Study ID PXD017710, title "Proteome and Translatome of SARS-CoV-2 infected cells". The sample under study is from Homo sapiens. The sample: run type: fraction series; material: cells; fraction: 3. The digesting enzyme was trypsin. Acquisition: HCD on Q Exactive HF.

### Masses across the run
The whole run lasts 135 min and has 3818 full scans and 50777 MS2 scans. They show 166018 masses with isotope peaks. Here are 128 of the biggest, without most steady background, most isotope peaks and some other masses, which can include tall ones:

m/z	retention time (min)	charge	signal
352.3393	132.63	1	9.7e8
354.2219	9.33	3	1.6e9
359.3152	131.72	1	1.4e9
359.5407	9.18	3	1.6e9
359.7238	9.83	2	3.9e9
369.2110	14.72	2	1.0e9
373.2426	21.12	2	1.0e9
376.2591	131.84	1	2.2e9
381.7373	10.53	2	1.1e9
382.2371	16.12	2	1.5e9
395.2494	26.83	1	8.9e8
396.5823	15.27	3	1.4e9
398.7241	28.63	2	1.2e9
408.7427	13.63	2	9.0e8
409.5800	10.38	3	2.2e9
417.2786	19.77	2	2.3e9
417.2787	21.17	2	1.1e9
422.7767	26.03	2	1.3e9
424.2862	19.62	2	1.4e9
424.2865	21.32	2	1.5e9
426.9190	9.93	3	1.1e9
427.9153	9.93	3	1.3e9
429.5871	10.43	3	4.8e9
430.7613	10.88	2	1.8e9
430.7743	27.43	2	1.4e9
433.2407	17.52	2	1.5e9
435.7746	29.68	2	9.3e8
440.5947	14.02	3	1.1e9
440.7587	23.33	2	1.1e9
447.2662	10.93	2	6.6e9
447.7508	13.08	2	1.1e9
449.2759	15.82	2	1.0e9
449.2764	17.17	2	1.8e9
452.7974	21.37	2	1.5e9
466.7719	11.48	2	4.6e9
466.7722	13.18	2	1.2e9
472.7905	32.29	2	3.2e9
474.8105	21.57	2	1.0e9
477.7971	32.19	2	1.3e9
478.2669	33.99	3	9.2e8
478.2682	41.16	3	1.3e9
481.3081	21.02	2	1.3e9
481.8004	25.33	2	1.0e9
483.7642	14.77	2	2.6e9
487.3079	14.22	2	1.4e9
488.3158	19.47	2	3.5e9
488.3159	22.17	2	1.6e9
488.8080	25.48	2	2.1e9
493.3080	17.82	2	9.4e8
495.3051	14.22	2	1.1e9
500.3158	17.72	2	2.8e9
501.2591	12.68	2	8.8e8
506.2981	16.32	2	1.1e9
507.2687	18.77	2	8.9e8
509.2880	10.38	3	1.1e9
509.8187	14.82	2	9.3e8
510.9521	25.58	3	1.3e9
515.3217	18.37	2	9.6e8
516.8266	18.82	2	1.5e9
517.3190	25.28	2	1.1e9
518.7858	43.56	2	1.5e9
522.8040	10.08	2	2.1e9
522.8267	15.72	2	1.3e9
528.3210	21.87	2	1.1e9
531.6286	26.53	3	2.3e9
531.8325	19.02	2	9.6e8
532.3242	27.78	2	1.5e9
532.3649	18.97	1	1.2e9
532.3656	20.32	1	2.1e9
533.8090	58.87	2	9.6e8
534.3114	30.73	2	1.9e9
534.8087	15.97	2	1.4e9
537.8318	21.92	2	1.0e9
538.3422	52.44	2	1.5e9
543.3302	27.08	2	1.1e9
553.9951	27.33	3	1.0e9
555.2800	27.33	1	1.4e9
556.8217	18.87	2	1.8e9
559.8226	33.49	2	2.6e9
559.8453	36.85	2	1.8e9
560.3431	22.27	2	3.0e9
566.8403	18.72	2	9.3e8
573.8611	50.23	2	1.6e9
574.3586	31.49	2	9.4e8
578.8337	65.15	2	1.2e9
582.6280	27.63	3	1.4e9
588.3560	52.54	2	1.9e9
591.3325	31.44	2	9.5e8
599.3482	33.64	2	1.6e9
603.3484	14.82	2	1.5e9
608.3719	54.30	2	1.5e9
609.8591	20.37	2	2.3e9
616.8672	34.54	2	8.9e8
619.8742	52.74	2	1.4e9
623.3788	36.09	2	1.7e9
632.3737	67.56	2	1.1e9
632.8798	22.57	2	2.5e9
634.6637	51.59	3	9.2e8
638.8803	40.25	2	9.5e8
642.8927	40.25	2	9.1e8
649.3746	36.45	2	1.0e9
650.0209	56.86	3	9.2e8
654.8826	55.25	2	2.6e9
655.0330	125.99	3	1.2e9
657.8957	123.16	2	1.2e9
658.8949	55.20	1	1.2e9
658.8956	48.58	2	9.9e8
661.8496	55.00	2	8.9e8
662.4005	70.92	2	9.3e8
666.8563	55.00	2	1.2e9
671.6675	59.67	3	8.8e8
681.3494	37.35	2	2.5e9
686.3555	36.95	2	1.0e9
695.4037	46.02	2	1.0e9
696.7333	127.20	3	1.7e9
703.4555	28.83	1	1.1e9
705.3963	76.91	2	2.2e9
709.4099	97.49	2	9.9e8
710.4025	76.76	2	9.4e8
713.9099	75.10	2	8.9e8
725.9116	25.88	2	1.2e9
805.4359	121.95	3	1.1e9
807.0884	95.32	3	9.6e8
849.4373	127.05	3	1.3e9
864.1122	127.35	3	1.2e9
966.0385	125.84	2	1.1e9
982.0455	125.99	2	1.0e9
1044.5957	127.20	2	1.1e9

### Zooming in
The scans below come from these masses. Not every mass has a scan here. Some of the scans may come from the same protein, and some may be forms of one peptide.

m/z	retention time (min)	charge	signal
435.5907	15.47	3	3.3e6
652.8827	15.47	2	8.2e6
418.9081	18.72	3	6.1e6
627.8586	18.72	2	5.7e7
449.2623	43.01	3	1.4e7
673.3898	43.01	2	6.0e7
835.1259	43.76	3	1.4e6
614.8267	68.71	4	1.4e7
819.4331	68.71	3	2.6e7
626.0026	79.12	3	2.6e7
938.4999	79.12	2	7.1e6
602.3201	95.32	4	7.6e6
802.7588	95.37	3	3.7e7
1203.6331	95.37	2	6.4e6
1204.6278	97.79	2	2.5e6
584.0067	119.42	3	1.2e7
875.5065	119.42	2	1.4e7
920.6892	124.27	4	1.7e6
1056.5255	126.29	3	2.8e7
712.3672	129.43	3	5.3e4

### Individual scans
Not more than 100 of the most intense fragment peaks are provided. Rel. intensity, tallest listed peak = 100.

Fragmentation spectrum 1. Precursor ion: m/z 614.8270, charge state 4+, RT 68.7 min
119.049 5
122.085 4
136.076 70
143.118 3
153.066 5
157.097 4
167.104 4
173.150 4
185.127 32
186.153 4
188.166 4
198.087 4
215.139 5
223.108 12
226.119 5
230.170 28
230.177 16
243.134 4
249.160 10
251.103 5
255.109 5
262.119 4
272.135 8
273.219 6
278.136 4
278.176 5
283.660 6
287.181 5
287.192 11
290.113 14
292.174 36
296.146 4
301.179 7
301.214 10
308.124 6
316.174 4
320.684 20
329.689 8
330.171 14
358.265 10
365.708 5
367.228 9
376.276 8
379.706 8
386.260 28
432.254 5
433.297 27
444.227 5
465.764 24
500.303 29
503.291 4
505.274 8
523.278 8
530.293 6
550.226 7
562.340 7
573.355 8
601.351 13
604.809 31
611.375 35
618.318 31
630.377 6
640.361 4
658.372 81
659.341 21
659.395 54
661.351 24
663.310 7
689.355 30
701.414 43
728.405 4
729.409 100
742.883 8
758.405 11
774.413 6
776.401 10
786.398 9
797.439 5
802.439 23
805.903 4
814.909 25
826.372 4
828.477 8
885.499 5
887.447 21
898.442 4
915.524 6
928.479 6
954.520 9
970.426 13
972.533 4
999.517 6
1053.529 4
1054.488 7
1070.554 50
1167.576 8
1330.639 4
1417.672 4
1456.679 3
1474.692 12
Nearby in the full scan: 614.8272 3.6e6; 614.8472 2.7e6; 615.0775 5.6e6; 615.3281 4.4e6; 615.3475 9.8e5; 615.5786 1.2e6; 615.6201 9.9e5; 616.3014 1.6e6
Proposed peptide: [TMT6plex]-GVNTGAVGSYIYDRDPEGK[TMT6plex] - 99%
Source protein: Cysteine-rich protein 2 (CRIP2, P52943)
Ions assigned: 729.409 b6, 658.372 b5, 136.076 Imm-Y, 659.395 y4, 701.414 a6, 604.809 y8(2+), 500.303 b3, 386.260 b2, 230.170 tag ion, 433.297 y2, 814.909 y12(2+), 465.764 y6(2+), 661.351 y9(2+), 290.113 internal GSY-H2O, 601.351 b4, 223.108 internal SY-CO, 287.192 b1, 358.265 a2, 786.398 y11(2+), 954.520 b9-H2O, 742.883 y10(2+), 272.135 internal DR, 523.278 y7(2+), 573.355 a4, 376.276 y1, 828.477 b7, 550.226 internal YDRD, 562.340 y3, 630.377 a5, 928.479 y15(2+), 308.124 internal GSY, 774.413 y5, 885.499 b8, 251.103 internal SY, 805.903 y12-H2O(2+), 157.097 internal VG, 640.361 b5-H2O, 972.533 b9

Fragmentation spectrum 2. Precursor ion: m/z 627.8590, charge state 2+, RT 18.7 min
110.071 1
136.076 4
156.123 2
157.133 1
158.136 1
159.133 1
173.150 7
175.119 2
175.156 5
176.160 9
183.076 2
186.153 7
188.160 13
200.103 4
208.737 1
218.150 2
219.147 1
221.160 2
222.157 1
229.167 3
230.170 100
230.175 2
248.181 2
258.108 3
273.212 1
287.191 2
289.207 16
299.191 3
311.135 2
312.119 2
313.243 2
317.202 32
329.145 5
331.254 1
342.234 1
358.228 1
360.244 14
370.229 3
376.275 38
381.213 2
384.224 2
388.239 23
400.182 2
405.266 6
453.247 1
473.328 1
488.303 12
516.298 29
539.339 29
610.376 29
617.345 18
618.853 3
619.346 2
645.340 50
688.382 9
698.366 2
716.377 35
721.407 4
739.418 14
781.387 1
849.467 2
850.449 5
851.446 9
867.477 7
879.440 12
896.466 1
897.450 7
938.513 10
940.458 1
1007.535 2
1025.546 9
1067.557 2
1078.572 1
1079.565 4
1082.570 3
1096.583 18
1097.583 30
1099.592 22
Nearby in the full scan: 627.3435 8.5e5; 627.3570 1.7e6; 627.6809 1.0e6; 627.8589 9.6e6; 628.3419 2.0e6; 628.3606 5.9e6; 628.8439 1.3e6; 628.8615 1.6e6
Proposed peptide: [TMT6plex]-SAQEAYK[TMT6plex] - 99%
Source protein: ATP-dependent RNA helicase DDX18 (DDX18, Q9NVP1)
Ions assigned: 230.170 tag ion, 645.340 b4, 376.275 y1, 716.377 b5, 317.202 b1, 516.298 b3, 539.339 y2, 610.376 y3, 388.239 b2, 617.345 a4, 289.207 a1, 739.418 y4, 360.244 a2, 879.440 b6, 488.303 a3, 938.513 y6, 688.382 a5, 851.446 a6, 867.477 y5, 850.449 y5-NH3, 329.145 internal AQE, 136.076 Imm-Y, 200.103 internal AQ, 721.407 y4-H2O, 618.853 parent-H2O(2+), 258.108 internal QE, 370.229 b2-H2O, 619.346 parent-NH3(2+), 400.182 internal AQEA, 849.467 y5-H2O, 311.135 internal AQE-H2O, 698.366 b5-H2O

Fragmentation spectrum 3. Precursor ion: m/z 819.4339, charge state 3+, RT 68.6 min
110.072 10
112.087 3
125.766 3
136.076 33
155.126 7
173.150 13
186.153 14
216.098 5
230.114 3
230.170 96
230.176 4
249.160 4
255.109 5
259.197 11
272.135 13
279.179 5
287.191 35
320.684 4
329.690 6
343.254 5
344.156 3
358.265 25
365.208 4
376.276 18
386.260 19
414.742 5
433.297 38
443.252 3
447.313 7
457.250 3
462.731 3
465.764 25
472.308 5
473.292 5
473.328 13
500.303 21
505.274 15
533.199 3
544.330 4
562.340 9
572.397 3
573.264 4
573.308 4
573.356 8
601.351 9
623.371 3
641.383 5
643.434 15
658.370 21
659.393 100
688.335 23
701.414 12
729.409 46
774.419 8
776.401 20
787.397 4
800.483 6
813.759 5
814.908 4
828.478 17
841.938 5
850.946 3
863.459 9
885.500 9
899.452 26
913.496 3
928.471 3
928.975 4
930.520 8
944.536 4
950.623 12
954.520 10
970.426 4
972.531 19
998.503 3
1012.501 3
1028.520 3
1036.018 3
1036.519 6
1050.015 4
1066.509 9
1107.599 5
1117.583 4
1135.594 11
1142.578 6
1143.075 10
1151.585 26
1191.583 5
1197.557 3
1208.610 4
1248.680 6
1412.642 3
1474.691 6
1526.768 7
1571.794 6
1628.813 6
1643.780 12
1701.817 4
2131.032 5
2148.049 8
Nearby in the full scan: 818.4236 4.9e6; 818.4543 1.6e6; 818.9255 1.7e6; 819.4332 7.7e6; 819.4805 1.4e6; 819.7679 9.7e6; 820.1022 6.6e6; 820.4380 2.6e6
The same neutral mass as scan 1, in a different charge state and at about the same time. Recurring here: scan 1's y1, y2, y3, y4, y5, y6(2+), y12(2+) and y15(2+).
Proposed peptide: [TMT6plex]-GVNTGAVGSYIYDRDPEGK[TMT6plex] - 99%
Source protein: Cysteine-rich protein 2 (CRIP2, P52943)
Ions assigned: 659.393 y4, 230.170 tag ion, 729.409 b6, 433.297 y2, 287.191 b1, 136.076 Imm-Y, 899.452 b15(2+), 358.265 a2, 465.764 y6(2+), 658.370 b5, 500.303 b3, 386.260 b2, 972.531 b9, 376.276 y1, 828.478 b7, 272.135 internal DR, 701.414 a6, 1135.594 b10, 259.197 a1, 954.520 b9-H2O, 601.351 b4, 885.500 b8, 562.340 y3, 573.356 a4, 774.419 y5, 930.520 y6, 1526.768 b13, 1571.794 y11, 1248.680 b11, 1628.813 y12, 800.483 a7, 1036.519 y17(2+) isotope, 641.383 y4-H2O, 472.308 a3, 841.938 b14(2+), 1107.599 a10, 216.098 internal NT, 1191.583 y8-NH3, 813.759 parent-NH3(3+), 1117.583 b10-H2O, 944.536 a9, 928.975 y15(2+) isotope, 544.330 y3-H2O, 814.908 y12(2+), 1208.610 y8, 112.087 Imm-R-NH3, 1028.520 y7-NH3, 344.156 internal NTGA, 913.496 y6-NH3, 1036.018 y17(2+), 457.250 y6-NH3(2+), 928.471 y15(2+), 230.114 internal TGA, 1012.501 b17(2+)

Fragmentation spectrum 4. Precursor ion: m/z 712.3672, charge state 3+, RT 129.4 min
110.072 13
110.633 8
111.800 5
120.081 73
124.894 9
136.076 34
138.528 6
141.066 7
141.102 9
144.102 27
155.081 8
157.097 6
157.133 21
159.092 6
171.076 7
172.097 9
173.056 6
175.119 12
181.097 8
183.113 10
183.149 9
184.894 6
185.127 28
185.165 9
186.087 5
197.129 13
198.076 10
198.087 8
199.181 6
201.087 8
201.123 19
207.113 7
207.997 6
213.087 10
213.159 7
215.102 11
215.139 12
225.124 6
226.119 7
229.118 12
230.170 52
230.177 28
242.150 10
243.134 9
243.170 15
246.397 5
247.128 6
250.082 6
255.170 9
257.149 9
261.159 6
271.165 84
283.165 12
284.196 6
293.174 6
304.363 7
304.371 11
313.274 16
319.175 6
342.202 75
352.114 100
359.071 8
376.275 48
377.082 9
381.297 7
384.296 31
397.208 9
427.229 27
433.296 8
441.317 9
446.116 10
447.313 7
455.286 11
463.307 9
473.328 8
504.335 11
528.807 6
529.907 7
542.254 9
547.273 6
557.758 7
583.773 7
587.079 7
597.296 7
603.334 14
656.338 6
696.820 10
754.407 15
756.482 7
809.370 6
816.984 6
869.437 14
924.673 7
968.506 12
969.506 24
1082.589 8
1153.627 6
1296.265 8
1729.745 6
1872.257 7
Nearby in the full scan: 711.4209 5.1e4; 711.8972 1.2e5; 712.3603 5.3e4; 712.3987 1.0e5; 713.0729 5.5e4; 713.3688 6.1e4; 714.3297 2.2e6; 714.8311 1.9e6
Proposed peptide: none found

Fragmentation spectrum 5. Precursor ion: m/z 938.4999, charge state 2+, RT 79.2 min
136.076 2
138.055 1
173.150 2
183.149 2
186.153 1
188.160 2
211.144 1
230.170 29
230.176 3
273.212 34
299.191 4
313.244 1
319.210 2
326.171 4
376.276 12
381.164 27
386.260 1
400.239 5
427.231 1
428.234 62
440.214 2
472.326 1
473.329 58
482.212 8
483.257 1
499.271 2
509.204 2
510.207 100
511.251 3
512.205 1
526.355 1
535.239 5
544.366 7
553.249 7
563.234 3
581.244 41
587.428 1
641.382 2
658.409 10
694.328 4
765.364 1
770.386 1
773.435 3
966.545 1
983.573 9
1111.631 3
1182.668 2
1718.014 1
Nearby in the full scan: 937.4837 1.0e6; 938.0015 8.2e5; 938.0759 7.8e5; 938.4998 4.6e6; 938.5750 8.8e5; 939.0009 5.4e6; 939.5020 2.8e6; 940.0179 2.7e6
Proposed peptide: [TMT6plex]-C[Trioxidation]EALAGAPLDNAPK[TMT6plex] - 90%
Source protein: Large ribosomal subunit protein bL12m (MRPL12, P52815)
Ions assigned: 510.207 b2, 473.329 y2, 581.244 b3, 230.170 tag ion, 381.164 b1, 376.276 y1, 658.409 y4, 983.573 y7, 482.212 a2, 553.249 a3, 544.366 y3, 694.328 b4, 326.171 internal PLD, 511.251 internal PLDNA, 773.435 y5, 563.234 b3-H2O, 1111.631 y9, 183.149 internal PL-CO, 1182.668 y10, 641.382 y4-NH3, 440.214 internal PLDN, 526.355 y3-H2O, 966.545 y7-NH3, 765.364 b5, 211.144 internal PL

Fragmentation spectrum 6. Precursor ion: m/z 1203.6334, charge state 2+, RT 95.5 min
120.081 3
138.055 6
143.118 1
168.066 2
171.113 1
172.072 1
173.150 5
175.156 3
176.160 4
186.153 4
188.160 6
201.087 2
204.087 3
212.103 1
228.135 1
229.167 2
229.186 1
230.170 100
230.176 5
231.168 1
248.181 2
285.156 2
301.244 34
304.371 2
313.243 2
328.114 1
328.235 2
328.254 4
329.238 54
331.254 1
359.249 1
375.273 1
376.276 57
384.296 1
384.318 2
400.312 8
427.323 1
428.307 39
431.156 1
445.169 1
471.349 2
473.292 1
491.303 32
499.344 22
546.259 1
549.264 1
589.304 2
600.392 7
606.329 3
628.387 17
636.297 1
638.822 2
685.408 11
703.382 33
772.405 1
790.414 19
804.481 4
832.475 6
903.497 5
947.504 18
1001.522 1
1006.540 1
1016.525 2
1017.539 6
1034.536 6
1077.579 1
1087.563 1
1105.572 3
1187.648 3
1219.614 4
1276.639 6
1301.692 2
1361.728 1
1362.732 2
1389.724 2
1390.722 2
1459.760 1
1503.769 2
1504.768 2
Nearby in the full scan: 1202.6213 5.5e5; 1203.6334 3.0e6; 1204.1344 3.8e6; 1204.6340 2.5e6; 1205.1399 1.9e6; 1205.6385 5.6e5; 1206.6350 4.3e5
Proposed peptide: [TMT6plex]-VVAEGFDSANGINISPDDK[TMT6plex] - 99%
Source protein: Serum paraoxonase/arylesterase 2 (PON2, Q15165)
Ions assigned: 230.170 tag ion, 376.276 y1, 329.238 b1, 428.307 b2, 301.244 a1, 703.382 y4, 491.303 y2, 499.344 b3, 790.414 y5, 947.504 b7, 628.387 b4, 685.408 b5, 400.312 a2, 600.392 a4, 1017.539 y7, 832.475 b6, 1034.536 b8, 1276.639 b11, 903.497 y6, 804.481 a6, 1219.614 b10, 120.081 Imm-F, 606.329 y3, 1105.572 b9, 1187.648 y9, 471.349 a3, 1504.768 b13 isotope, 1503.769 b13, 285.156 internal NGI, 1390.722 b12 isotope, 1389.724 b12, 1016.525 b8-H2O, 1301.692 y10, 201.087 internal AE, 1362.732 a12 isotope, 589.304 y3-NH3, 328.114 internal PDD, 1006.540 a8, 171.113 internal VA, 359.249 y1-NH3, 228.135 internal IN, 1087.563 b9-H2O, 172.072 internal NG, 1361.728 a12, 143.118 internal VA-CO, 473.292 y2-H2O, 1077.579 a9, 772.405 y5-H2O, 1459.760 y12

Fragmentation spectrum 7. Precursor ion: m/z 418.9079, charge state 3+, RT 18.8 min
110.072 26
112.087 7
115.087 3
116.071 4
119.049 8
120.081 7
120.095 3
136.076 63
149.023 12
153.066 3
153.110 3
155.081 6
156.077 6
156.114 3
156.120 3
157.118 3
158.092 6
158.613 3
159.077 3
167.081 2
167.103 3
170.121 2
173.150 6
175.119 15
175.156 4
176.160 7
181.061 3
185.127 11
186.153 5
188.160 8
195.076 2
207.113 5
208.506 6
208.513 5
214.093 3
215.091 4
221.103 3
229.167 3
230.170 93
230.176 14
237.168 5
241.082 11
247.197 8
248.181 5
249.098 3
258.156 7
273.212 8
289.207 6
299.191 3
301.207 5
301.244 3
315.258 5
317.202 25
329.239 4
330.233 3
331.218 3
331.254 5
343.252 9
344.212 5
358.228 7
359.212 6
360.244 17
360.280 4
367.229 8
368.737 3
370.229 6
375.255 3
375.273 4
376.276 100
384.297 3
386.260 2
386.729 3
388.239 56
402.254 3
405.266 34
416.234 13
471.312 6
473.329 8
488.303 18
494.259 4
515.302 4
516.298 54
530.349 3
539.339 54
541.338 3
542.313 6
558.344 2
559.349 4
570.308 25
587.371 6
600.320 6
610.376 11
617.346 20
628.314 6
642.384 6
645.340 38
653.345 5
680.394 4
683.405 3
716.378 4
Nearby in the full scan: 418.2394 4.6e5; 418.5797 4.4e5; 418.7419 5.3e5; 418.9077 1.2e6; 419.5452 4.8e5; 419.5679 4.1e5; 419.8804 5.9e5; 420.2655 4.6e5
The same neutral mass as scan 2, at another charge and at about the same time. The peaks in common include scan 2's b1, b2, b3, b4, b5, y1, y2 and y3.
Proposed peptide: [TMT6plex]-SAQEAYK[TMT6plex] - 99%
Source protein: ATP-dependent RNA helicase DDX18 (DDX18, Q9NVP1)
Ions assigned: 376.276 y1, 230.170 tag ion, 136.076 Imm-Y, 388.239 b2, 539.339 y2, 516.298 b3, 645.340 b4, 317.202 b1, 617.346 a4, 488.303 a3, 360.244 a2, 610.376 y3, 370.229 b2-H2O, 289.207 a1, 628.314 b4-NH3, 716.378 b5

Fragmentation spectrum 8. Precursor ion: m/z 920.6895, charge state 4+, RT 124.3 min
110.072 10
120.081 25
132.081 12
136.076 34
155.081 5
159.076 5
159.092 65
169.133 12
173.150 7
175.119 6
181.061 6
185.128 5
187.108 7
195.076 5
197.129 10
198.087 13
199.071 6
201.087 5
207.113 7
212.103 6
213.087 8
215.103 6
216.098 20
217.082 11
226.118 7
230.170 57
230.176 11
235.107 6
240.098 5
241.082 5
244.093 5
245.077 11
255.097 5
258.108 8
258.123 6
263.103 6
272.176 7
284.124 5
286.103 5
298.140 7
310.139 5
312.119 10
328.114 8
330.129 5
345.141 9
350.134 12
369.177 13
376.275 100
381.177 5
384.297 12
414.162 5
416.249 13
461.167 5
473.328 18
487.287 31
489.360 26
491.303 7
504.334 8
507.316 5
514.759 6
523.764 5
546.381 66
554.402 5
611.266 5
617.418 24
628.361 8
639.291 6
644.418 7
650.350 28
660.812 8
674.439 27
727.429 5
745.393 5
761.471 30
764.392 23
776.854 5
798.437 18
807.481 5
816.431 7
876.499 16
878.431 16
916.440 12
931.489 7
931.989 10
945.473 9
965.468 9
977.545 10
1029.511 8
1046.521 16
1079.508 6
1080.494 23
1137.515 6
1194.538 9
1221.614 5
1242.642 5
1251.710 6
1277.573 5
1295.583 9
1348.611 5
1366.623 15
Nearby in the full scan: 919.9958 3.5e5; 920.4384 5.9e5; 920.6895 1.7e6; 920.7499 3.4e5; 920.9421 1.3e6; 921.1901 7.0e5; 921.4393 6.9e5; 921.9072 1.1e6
Proposed peptide: [TMT6plex]-WAYNNSDGGTAWISQESFDVDETDSGAGLK[TMT6plex] as its M+1 isotope - 99%
Source protein: DNA fragmentation factor subunit alpha (DFFA, O00273)
Ions assigned: 376.275 y1, 546.381 y3, 159.092 Imm-W, 230.170 tag ion, 136.076 Imm-Y, 487.287 b2, 761.471 y6, 650.350 b3, 674.439 y5, 489.360 y2, 120.081 Imm-F, 617.418 y4, 1080.494 b7, 764.392 b4, 216.098 internal SQ, 878.431 b5, 876.499 y7, 1366.623 b11, 416.249 b1, 198.087 internal SQ-H2O, 350.134 internal SFD, 245.077 internal DE, 217.082 internal ES, 977.545 y8, 965.468 b6, 1194.538 b9, 345.141 internal SQE, 1295.583 b10, 258.108 internal QE, 207.113 internal AY-CO, 187.108 internal DV-CO, 199.071 internal ES-H2O, 263.103 internal FD, 258.123 internal AW, 215.103 internal DV, 235.107 internal AY, 1137.515 b8, 1277.573 b10-H2O, 1221.614 y10, 1348.611 b11-H2O, 330.129 internal DVD, 159.076 internal GT, 240.098 internal QE-H2O

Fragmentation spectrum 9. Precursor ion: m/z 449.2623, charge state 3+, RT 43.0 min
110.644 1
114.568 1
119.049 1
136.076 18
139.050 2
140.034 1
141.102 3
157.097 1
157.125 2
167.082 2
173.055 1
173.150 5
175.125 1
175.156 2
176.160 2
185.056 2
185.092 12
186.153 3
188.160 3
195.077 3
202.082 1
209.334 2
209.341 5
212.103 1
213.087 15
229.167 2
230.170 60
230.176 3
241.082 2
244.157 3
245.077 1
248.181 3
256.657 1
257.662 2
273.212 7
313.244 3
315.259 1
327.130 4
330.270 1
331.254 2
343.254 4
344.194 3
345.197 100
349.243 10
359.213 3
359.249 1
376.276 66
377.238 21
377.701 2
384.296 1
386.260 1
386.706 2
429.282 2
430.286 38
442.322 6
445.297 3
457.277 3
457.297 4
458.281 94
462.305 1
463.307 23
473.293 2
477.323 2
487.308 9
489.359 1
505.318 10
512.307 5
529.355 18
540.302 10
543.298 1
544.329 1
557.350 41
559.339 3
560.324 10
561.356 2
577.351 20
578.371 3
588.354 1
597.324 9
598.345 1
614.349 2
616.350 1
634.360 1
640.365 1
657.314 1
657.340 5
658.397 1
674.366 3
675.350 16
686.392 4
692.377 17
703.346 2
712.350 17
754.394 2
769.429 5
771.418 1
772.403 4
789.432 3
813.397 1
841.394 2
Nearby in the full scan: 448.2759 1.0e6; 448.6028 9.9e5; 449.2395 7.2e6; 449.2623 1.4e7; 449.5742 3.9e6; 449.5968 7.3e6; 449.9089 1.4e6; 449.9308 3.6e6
Proposed peptide: [TMT6plex]-DLVPDNSK[TMT6plex] - 99%
Source protein: RNA transcription, translation and transport factor protein (RTRAF, Q9Y224)
Ions assigned: 345.197 b1, 458.281 b2, 376.276 y1, 230.170 tag ion, 557.350 b3, 430.286 a2, 463.307 y2, 577.351 y3, 529.355 a3, 692.377 y4, 675.350 y4-NH3, 213.087 internal PD, 185.092 internal PD-CO, 560.324 y3-NH3, 769.429 b5, 327.130 internal PDN, 772.403 y5-NH3, 445.297 y2-H2O, 559.339 y3-H2O, 789.432 y5, 674.366 y4-H2O, 386.706 y5-NH3(2+), 359.249 y1-NH3, 771.418 y5-H2O, 202.082 internal NS
Likely interfering peptide: [TMT6plex]-FYGDEEK[TMT6plex], charge 3, m/z 449.24; its peaks: 505.318 y2, 540.302 b2, 597.324 b3, 634.360 y3, 712.350 b4, 841.394 b5

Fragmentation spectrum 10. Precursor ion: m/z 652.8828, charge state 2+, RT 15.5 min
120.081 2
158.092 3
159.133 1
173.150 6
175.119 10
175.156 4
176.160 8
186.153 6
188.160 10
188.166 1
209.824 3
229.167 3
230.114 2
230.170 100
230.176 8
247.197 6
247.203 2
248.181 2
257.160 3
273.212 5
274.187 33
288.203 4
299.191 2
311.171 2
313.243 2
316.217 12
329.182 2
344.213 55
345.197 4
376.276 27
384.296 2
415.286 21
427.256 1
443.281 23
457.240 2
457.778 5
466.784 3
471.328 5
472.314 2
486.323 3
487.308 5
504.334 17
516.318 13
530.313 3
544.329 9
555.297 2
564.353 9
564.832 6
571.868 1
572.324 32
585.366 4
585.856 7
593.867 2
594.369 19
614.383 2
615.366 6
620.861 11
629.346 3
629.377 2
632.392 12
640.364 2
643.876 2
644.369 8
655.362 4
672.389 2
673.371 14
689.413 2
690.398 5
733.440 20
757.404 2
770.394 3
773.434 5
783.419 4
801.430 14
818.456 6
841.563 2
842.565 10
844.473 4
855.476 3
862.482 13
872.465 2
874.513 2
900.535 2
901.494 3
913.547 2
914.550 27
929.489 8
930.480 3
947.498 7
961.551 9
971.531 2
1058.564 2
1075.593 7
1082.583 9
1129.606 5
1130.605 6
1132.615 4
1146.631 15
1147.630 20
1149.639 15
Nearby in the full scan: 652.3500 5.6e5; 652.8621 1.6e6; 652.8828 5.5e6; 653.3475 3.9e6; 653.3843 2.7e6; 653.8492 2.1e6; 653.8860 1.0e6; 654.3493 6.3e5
Proposed peptide: [TMT6plex]-NVETQQK[TMT6plex] - 99%
Source protein: CCAAT/enhancer-binding protein alpha (CEBPA, P49715)
Ions assigned: 230.170 tag ion, 344.213 b1, 572.324 b3, 376.276 y1, 443.281 b2, 415.286 a2, 733.440 y4, 504.334 y2, 801.430 b5, 673.371 b4, 862.482 y5, 316.217 a1, 632.392 y3, 961.551 y6, 544.329 a3, 644.369 parent-NH3(2+), 929.489 b6, 615.366 y3-NH3, 773.434 a5, 487.308 y2-NH3, 783.419 b5-H2O, 844.473 y5-H2O, 655.362 b4-H2O, 486.323 y2-H2O, 901.494 a6, 614.383 y3-H2O, 643.876 parent-H2O(2+), 555.297 b3-NH3

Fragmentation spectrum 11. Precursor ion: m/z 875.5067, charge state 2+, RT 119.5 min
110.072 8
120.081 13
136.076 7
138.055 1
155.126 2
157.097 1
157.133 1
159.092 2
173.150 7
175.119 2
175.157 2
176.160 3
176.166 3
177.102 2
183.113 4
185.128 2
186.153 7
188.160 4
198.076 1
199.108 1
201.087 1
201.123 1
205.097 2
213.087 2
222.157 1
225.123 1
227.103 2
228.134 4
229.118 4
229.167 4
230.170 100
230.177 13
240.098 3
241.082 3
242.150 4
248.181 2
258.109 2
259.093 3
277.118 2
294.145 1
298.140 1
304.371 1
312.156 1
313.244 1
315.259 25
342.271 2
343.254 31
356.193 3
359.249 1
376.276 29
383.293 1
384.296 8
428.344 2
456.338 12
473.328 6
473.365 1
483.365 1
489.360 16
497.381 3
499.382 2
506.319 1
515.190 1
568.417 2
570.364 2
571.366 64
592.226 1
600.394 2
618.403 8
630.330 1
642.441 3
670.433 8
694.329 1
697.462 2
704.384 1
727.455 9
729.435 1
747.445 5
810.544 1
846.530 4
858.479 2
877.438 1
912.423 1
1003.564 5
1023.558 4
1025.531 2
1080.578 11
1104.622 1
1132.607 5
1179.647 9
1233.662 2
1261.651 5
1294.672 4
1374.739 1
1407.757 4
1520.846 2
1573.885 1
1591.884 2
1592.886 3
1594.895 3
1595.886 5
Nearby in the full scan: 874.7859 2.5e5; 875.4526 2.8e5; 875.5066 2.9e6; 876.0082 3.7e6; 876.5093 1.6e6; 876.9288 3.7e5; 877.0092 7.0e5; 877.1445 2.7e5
Proposed peptide: [TMT6plex]-ILDVGFEEELK[TMT6plex] - 99%
Source protein: ATP-dependent RNA helicase DDX18 (DDX18, Q9NVP1)
Ions assigned: 230.170 tag ion, 571.366 b3, 343.254 b1, 376.276 y1, 315.259 a1, 489.360 y2, 120.081 Imm-F, 456.338 b2, 1080.578 y7, 727.455 b5, 1179.647 y8, 670.433 b4, 618.403 y3, 1261.651 b9, 747.445 y4, 1003.564 b7, 1132.607 b8, 1023.558 y6, 1407.757 y10, 1294.672 y9, 229.118 internal LD, 241.082 internal EE-H2O, 642.441 a4, 259.093 internal EE, 428.344 a2, 600.394 y3-H2O, 858.479 y5-H2O, 277.118 internal FE, 205.097 internal GF, 177.102 internal GF-CO, 1233.662 a9, 157.097 internal VG, 359.249 y1-NH3, 201.123 internal LD-CO, 729.435 y4-H2O, 1374.739 b10, 704.384 y10(2+)

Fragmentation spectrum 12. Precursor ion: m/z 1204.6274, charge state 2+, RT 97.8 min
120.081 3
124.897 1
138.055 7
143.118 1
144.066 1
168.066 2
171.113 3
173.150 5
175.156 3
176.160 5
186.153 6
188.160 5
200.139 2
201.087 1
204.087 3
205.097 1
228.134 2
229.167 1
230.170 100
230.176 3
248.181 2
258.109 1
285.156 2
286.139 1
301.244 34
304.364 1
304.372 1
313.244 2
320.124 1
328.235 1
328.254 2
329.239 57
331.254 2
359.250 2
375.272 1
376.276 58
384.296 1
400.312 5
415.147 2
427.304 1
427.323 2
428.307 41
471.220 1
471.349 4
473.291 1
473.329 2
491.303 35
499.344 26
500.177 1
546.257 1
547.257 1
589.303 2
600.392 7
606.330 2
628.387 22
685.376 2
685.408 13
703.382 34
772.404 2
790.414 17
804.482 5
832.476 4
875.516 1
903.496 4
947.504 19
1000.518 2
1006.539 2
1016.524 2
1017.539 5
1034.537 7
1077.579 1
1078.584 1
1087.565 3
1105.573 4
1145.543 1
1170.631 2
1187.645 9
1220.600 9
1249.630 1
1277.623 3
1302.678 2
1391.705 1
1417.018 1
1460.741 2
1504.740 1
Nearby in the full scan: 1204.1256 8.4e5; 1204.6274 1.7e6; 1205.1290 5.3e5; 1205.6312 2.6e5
Proposed peptide: [TMT6plex]-VVAEGFDSAN[Deamidated]GINISPDDK[TMT6plex] as its M+1 isotope - 90%
Source protein: Serum paraoxonase/arylesterase 2 (PON2, Q15165)
Ions assigned: 230.170 tag ion, 376.276 y1, 329.239 b1, 428.307 b2, 491.303 y2, 301.244 a1, 703.382 y4, 499.344 b3, 628.387 b4, 947.504 b7, 790.414 y5, 685.408 b5, 1220.600 b10, 1187.645 y9, 1034.537 b8, 600.392 a4, 400.312 a2, 1017.539 y7, 804.482 a6, 832.476 b6, 1105.573 b9, 903.496 y6, 471.349 a3, 120.081 Imm-F, 1277.623 b11, 171.113 internal VA, 1087.565 b9-H2O, 228.134 internal IN, 606.330 y3, 359.250 y1-NH3, 1302.678 y10, 285.156 internal GIN, 1016.524 b8-H2O, 415.147 internal SPDD, 772.404 y5-H2O, 200.139 internal IN-CO, 1006.539 a8, 589.303 y3-NH3, 1000.518 y7-NH3, 1460.741 y12, 685.376 y4-H2O, 1249.630 a11, 473.291 y2-H2O, 1078.584 a9 isotope, 320.124 internal GFD, 1077.579 a9, 286.139 internal N[Deamidated]GI, 201.087 internal AE, 205.097 internal GF, 258.109 internal AEG, 143.118 internal VA-CO, 1504.740 b13

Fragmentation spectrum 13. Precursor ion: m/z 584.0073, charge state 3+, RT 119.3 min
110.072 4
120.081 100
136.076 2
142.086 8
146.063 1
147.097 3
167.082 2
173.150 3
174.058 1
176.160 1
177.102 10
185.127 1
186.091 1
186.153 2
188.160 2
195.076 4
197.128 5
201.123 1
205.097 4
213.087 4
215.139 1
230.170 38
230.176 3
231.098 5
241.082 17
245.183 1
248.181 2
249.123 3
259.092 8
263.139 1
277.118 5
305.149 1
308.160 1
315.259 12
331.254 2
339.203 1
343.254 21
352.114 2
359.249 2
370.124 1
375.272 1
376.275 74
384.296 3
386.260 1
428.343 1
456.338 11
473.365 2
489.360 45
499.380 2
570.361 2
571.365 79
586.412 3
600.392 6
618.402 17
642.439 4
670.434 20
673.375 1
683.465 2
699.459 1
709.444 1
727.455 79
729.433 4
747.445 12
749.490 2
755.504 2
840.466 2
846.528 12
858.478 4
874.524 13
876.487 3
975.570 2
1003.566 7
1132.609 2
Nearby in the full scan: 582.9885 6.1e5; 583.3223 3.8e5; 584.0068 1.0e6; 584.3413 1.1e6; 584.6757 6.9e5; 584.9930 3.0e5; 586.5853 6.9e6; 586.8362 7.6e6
Same neutral mass as scan 11, in a different charge state and at about the same time. Shared peaks include that scan's b4, b5, b7, b8, y1, y2, y3 and y4.
Proposed peptide: [TMT6plex]-ILDVGFEEELK[TMT6plex] - 99%
Source protein: ATP-dependent RNA helicase DDX18 (DDX18, Q9NVP1)
Ions assigned: 120.081 Imm-F, 571.365 b3, 727.455 b5, 376.275 y1, 489.360 y2, 230.170 tag ion, 343.254 b1, 670.434 b4, 241.082 internal EE-H2O, 618.402 y3, 874.524 b6, 846.528 a6, 315.259 a1, 747.445 y4, 456.338 b2, 177.102 internal GF-CO, 259.092 internal EE, 1003.566 b7, 600.392 y3-H2O, 231.098 internal EE-CO, 277.118 internal FE, 642.439 a4, 858.478 y5-H2O, 729.433 y4-H2O, 205.097 internal GF, 249.123 internal FE-CO, 876.487 y5, 359.249 y1-NH3, 975.570 a7, 1132.609 b8, 428.343 a2, 709.444 b5-H2O, 699.459 a5, 245.183 y2(2+)

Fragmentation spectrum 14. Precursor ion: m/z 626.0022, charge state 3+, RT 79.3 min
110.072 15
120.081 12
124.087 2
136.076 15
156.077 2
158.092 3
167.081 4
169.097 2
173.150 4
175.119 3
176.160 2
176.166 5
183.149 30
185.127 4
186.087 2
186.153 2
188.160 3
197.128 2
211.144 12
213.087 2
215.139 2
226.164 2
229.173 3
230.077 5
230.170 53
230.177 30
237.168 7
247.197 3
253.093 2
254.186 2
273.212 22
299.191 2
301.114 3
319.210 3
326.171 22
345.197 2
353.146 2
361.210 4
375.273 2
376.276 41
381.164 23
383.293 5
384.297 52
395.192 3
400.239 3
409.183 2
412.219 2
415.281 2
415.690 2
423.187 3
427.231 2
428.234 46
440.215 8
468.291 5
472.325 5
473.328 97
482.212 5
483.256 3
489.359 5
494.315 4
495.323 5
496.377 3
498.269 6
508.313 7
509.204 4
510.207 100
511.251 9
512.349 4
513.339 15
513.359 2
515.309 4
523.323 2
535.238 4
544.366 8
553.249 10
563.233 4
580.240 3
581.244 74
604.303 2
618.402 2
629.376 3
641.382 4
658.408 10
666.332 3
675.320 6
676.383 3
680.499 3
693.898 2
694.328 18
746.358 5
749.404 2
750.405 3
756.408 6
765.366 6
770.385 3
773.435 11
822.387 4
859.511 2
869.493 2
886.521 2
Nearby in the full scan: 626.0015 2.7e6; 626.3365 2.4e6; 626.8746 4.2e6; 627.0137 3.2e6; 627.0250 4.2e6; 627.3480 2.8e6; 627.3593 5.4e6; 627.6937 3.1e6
The same neutral mass as scan 5, in a different charge state and at about the same time. The peaks in common include scan 5's b3, b4, b5, y1, y2, y3, y4 and y5.
Proposed peptide: [TMT6plex]-C[Trioxidation]EALAGAPLDNAPK[TMT6plex] - 90%
Source protein: Large ribosomal subunit protein bL12m (MRPL12, P52815)
Ions assigned: 510.207 b2, 473.328 y2, 581.244 b3, 230.170 tag ion, 376.276 y1, 183.149 internal PL-CO, 381.164 b1, 326.171 internal PLD, 694.328 b4, 211.144 internal PL, 773.435 y5, 553.249 a3, 658.408 y4, 511.251 internal PLDNA, 544.366 y3, 440.215 internal PLDN, 237.168 y2(2+), 756.408 y5-NH3, 765.366 b5, 482.212 a2, 230.077 internal DN, 563.233 b3-H2O, 185.127 internal AL, 822.387 b6, 641.382 y4-NH3, 666.332 a4, 301.114 internal DNA, 158.092 internal NA-CO, 886.521 y6, 869.493 y6-NH3, 169.097 internal AP, 186.087 internal NA

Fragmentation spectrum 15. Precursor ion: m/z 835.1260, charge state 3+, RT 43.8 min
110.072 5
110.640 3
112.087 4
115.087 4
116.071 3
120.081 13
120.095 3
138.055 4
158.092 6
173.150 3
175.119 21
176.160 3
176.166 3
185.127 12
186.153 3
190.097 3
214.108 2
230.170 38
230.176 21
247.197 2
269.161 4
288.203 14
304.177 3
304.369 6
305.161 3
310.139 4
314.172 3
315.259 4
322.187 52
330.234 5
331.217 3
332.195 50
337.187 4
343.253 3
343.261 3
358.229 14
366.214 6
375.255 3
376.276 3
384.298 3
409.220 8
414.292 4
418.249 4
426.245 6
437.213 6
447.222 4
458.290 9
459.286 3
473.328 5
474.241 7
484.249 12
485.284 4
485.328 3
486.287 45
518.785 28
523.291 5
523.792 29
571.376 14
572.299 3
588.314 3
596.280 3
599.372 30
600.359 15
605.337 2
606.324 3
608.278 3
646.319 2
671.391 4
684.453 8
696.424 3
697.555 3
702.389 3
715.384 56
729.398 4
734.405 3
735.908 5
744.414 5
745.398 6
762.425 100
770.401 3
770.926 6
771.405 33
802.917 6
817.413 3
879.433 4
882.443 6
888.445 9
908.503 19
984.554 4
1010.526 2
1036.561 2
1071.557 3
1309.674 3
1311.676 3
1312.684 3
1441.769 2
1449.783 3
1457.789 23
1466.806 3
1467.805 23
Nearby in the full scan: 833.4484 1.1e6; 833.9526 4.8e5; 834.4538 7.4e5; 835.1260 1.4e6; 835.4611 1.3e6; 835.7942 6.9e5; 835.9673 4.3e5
Proposed peptide: unknown

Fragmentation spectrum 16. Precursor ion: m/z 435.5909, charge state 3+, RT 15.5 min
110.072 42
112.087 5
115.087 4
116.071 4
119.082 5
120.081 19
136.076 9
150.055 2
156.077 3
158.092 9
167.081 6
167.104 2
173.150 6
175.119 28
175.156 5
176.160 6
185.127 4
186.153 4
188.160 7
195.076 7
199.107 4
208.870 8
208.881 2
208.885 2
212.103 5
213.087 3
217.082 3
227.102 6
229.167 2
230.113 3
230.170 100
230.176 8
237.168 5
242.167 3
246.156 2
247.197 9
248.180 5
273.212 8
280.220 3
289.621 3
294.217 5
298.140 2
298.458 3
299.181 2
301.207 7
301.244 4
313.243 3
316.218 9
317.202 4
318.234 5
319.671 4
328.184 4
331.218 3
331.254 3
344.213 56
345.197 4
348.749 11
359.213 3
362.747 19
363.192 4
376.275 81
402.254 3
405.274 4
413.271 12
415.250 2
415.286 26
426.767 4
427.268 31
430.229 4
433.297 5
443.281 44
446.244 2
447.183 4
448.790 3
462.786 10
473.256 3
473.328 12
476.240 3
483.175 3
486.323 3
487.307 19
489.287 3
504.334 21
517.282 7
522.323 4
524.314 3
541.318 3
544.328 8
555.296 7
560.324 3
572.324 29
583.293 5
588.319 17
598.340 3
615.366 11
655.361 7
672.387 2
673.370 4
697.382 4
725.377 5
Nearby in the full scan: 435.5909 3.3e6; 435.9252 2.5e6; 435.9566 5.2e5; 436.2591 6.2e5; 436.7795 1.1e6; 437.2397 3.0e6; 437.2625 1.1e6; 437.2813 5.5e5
The same neutral mass as scan 10, in a different charge state and at about the same time. Recurring here: scan 10's b1, b2, b3, b4, y1 and y2.
Proposed peptide: [TMT6plex]-NVETQQK[TMT6plex] - 98%
Source protein: CCAAT/enhancer-binding protein alpha (CEBPA, P49715)
Ions assigned: 230.170 tag ion, 376.275 y1, 344.213 b1, 443.281 b2, 572.324 b3, 415.286 a2, 504.334 y2, 487.307 y2-NH3, 615.366 y3-NH3, 316.218 a1, 544.328 a3, 555.296 b3-NH3, 655.361 b4-H2O, 673.370 b4, 486.323 y2-H2O

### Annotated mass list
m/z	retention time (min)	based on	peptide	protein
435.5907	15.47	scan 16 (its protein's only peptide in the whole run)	[TMT6plex]-NVETQQK[TMT6plex]	CEBPA (rests on one peptide)
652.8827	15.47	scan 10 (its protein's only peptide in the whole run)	[TMT6plex]-NVETQQK[TMT6plex]	CEBPA (rests on one peptide)
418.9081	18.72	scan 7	[TMT6plex]-SAQEAYK[TMT6plex]	DDX18
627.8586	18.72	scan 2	[TMT6plex]-SAQEAYK[TMT6plex]	DDX18
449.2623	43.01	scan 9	[TMT6plex]-DLVPDNSK[TMT6plex]	RTRAF
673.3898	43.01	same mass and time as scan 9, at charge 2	[TMT6plex]-DLVPDNSK[TMT6plex]	RTRAF
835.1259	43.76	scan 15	unlabelled	-
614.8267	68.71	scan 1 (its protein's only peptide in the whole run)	[TMT6plex]-GVNTGAVGSYIYDRDPEGK[TMT6plex]	CRIP2 (rests on one peptide)
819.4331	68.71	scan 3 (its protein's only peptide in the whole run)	[TMT6plex]-GVNTGAVGSYIYDRDPEGK[TMT6plex]	CRIP2 (rests on one peptide)
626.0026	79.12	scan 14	[TMT6plex]-C[Trioxidation]EALAGAPLDNAPK[TMT6plex]	MRPL12
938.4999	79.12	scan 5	[TMT6plex]-C[Trioxidation]EALAGAPLDNAPK[TMT6plex]	MRPL12
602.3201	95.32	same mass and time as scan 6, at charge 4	[TMT6plex]-VVAEGFDSANGINISPDDK[TMT6plex]	PON2
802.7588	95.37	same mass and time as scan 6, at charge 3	[TMT6plex]-VVAEGFDSANGINISPDDK[TMT6plex]	PON2
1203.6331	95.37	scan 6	[TMT6plex]-VVAEGFDSANGINISPDDK[TMT6plex]	PON2
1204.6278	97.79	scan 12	[TMT6plex]-VVAEGFDSAN[Deamidated]GINISPDDK[TMT6plex] as its M+1 isotope	PON2
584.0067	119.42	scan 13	[TMT6plex]-ILDVGFEEELK[TMT6plex]	DDX18
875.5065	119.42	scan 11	[TMT6plex]-ILDVGFEEELK[TMT6plex]	DDX18
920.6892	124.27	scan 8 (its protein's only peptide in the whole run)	[TMT6plex]-WAYNNSDGGTAWISQESFDVDETDSGAGLK[TMT6plex] as its M+1 isotope	DFFA (rests on one peptide)
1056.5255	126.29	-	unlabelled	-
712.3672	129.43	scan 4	unlabelled	-

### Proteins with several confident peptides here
- Scans 2, 7, 11 and 13: 2 peptides of ATP-dependent RNA helicase DDX18 (DDX18, Q9NVP1). These scans cover residues 338-348 and 578-584 of its 670 residues.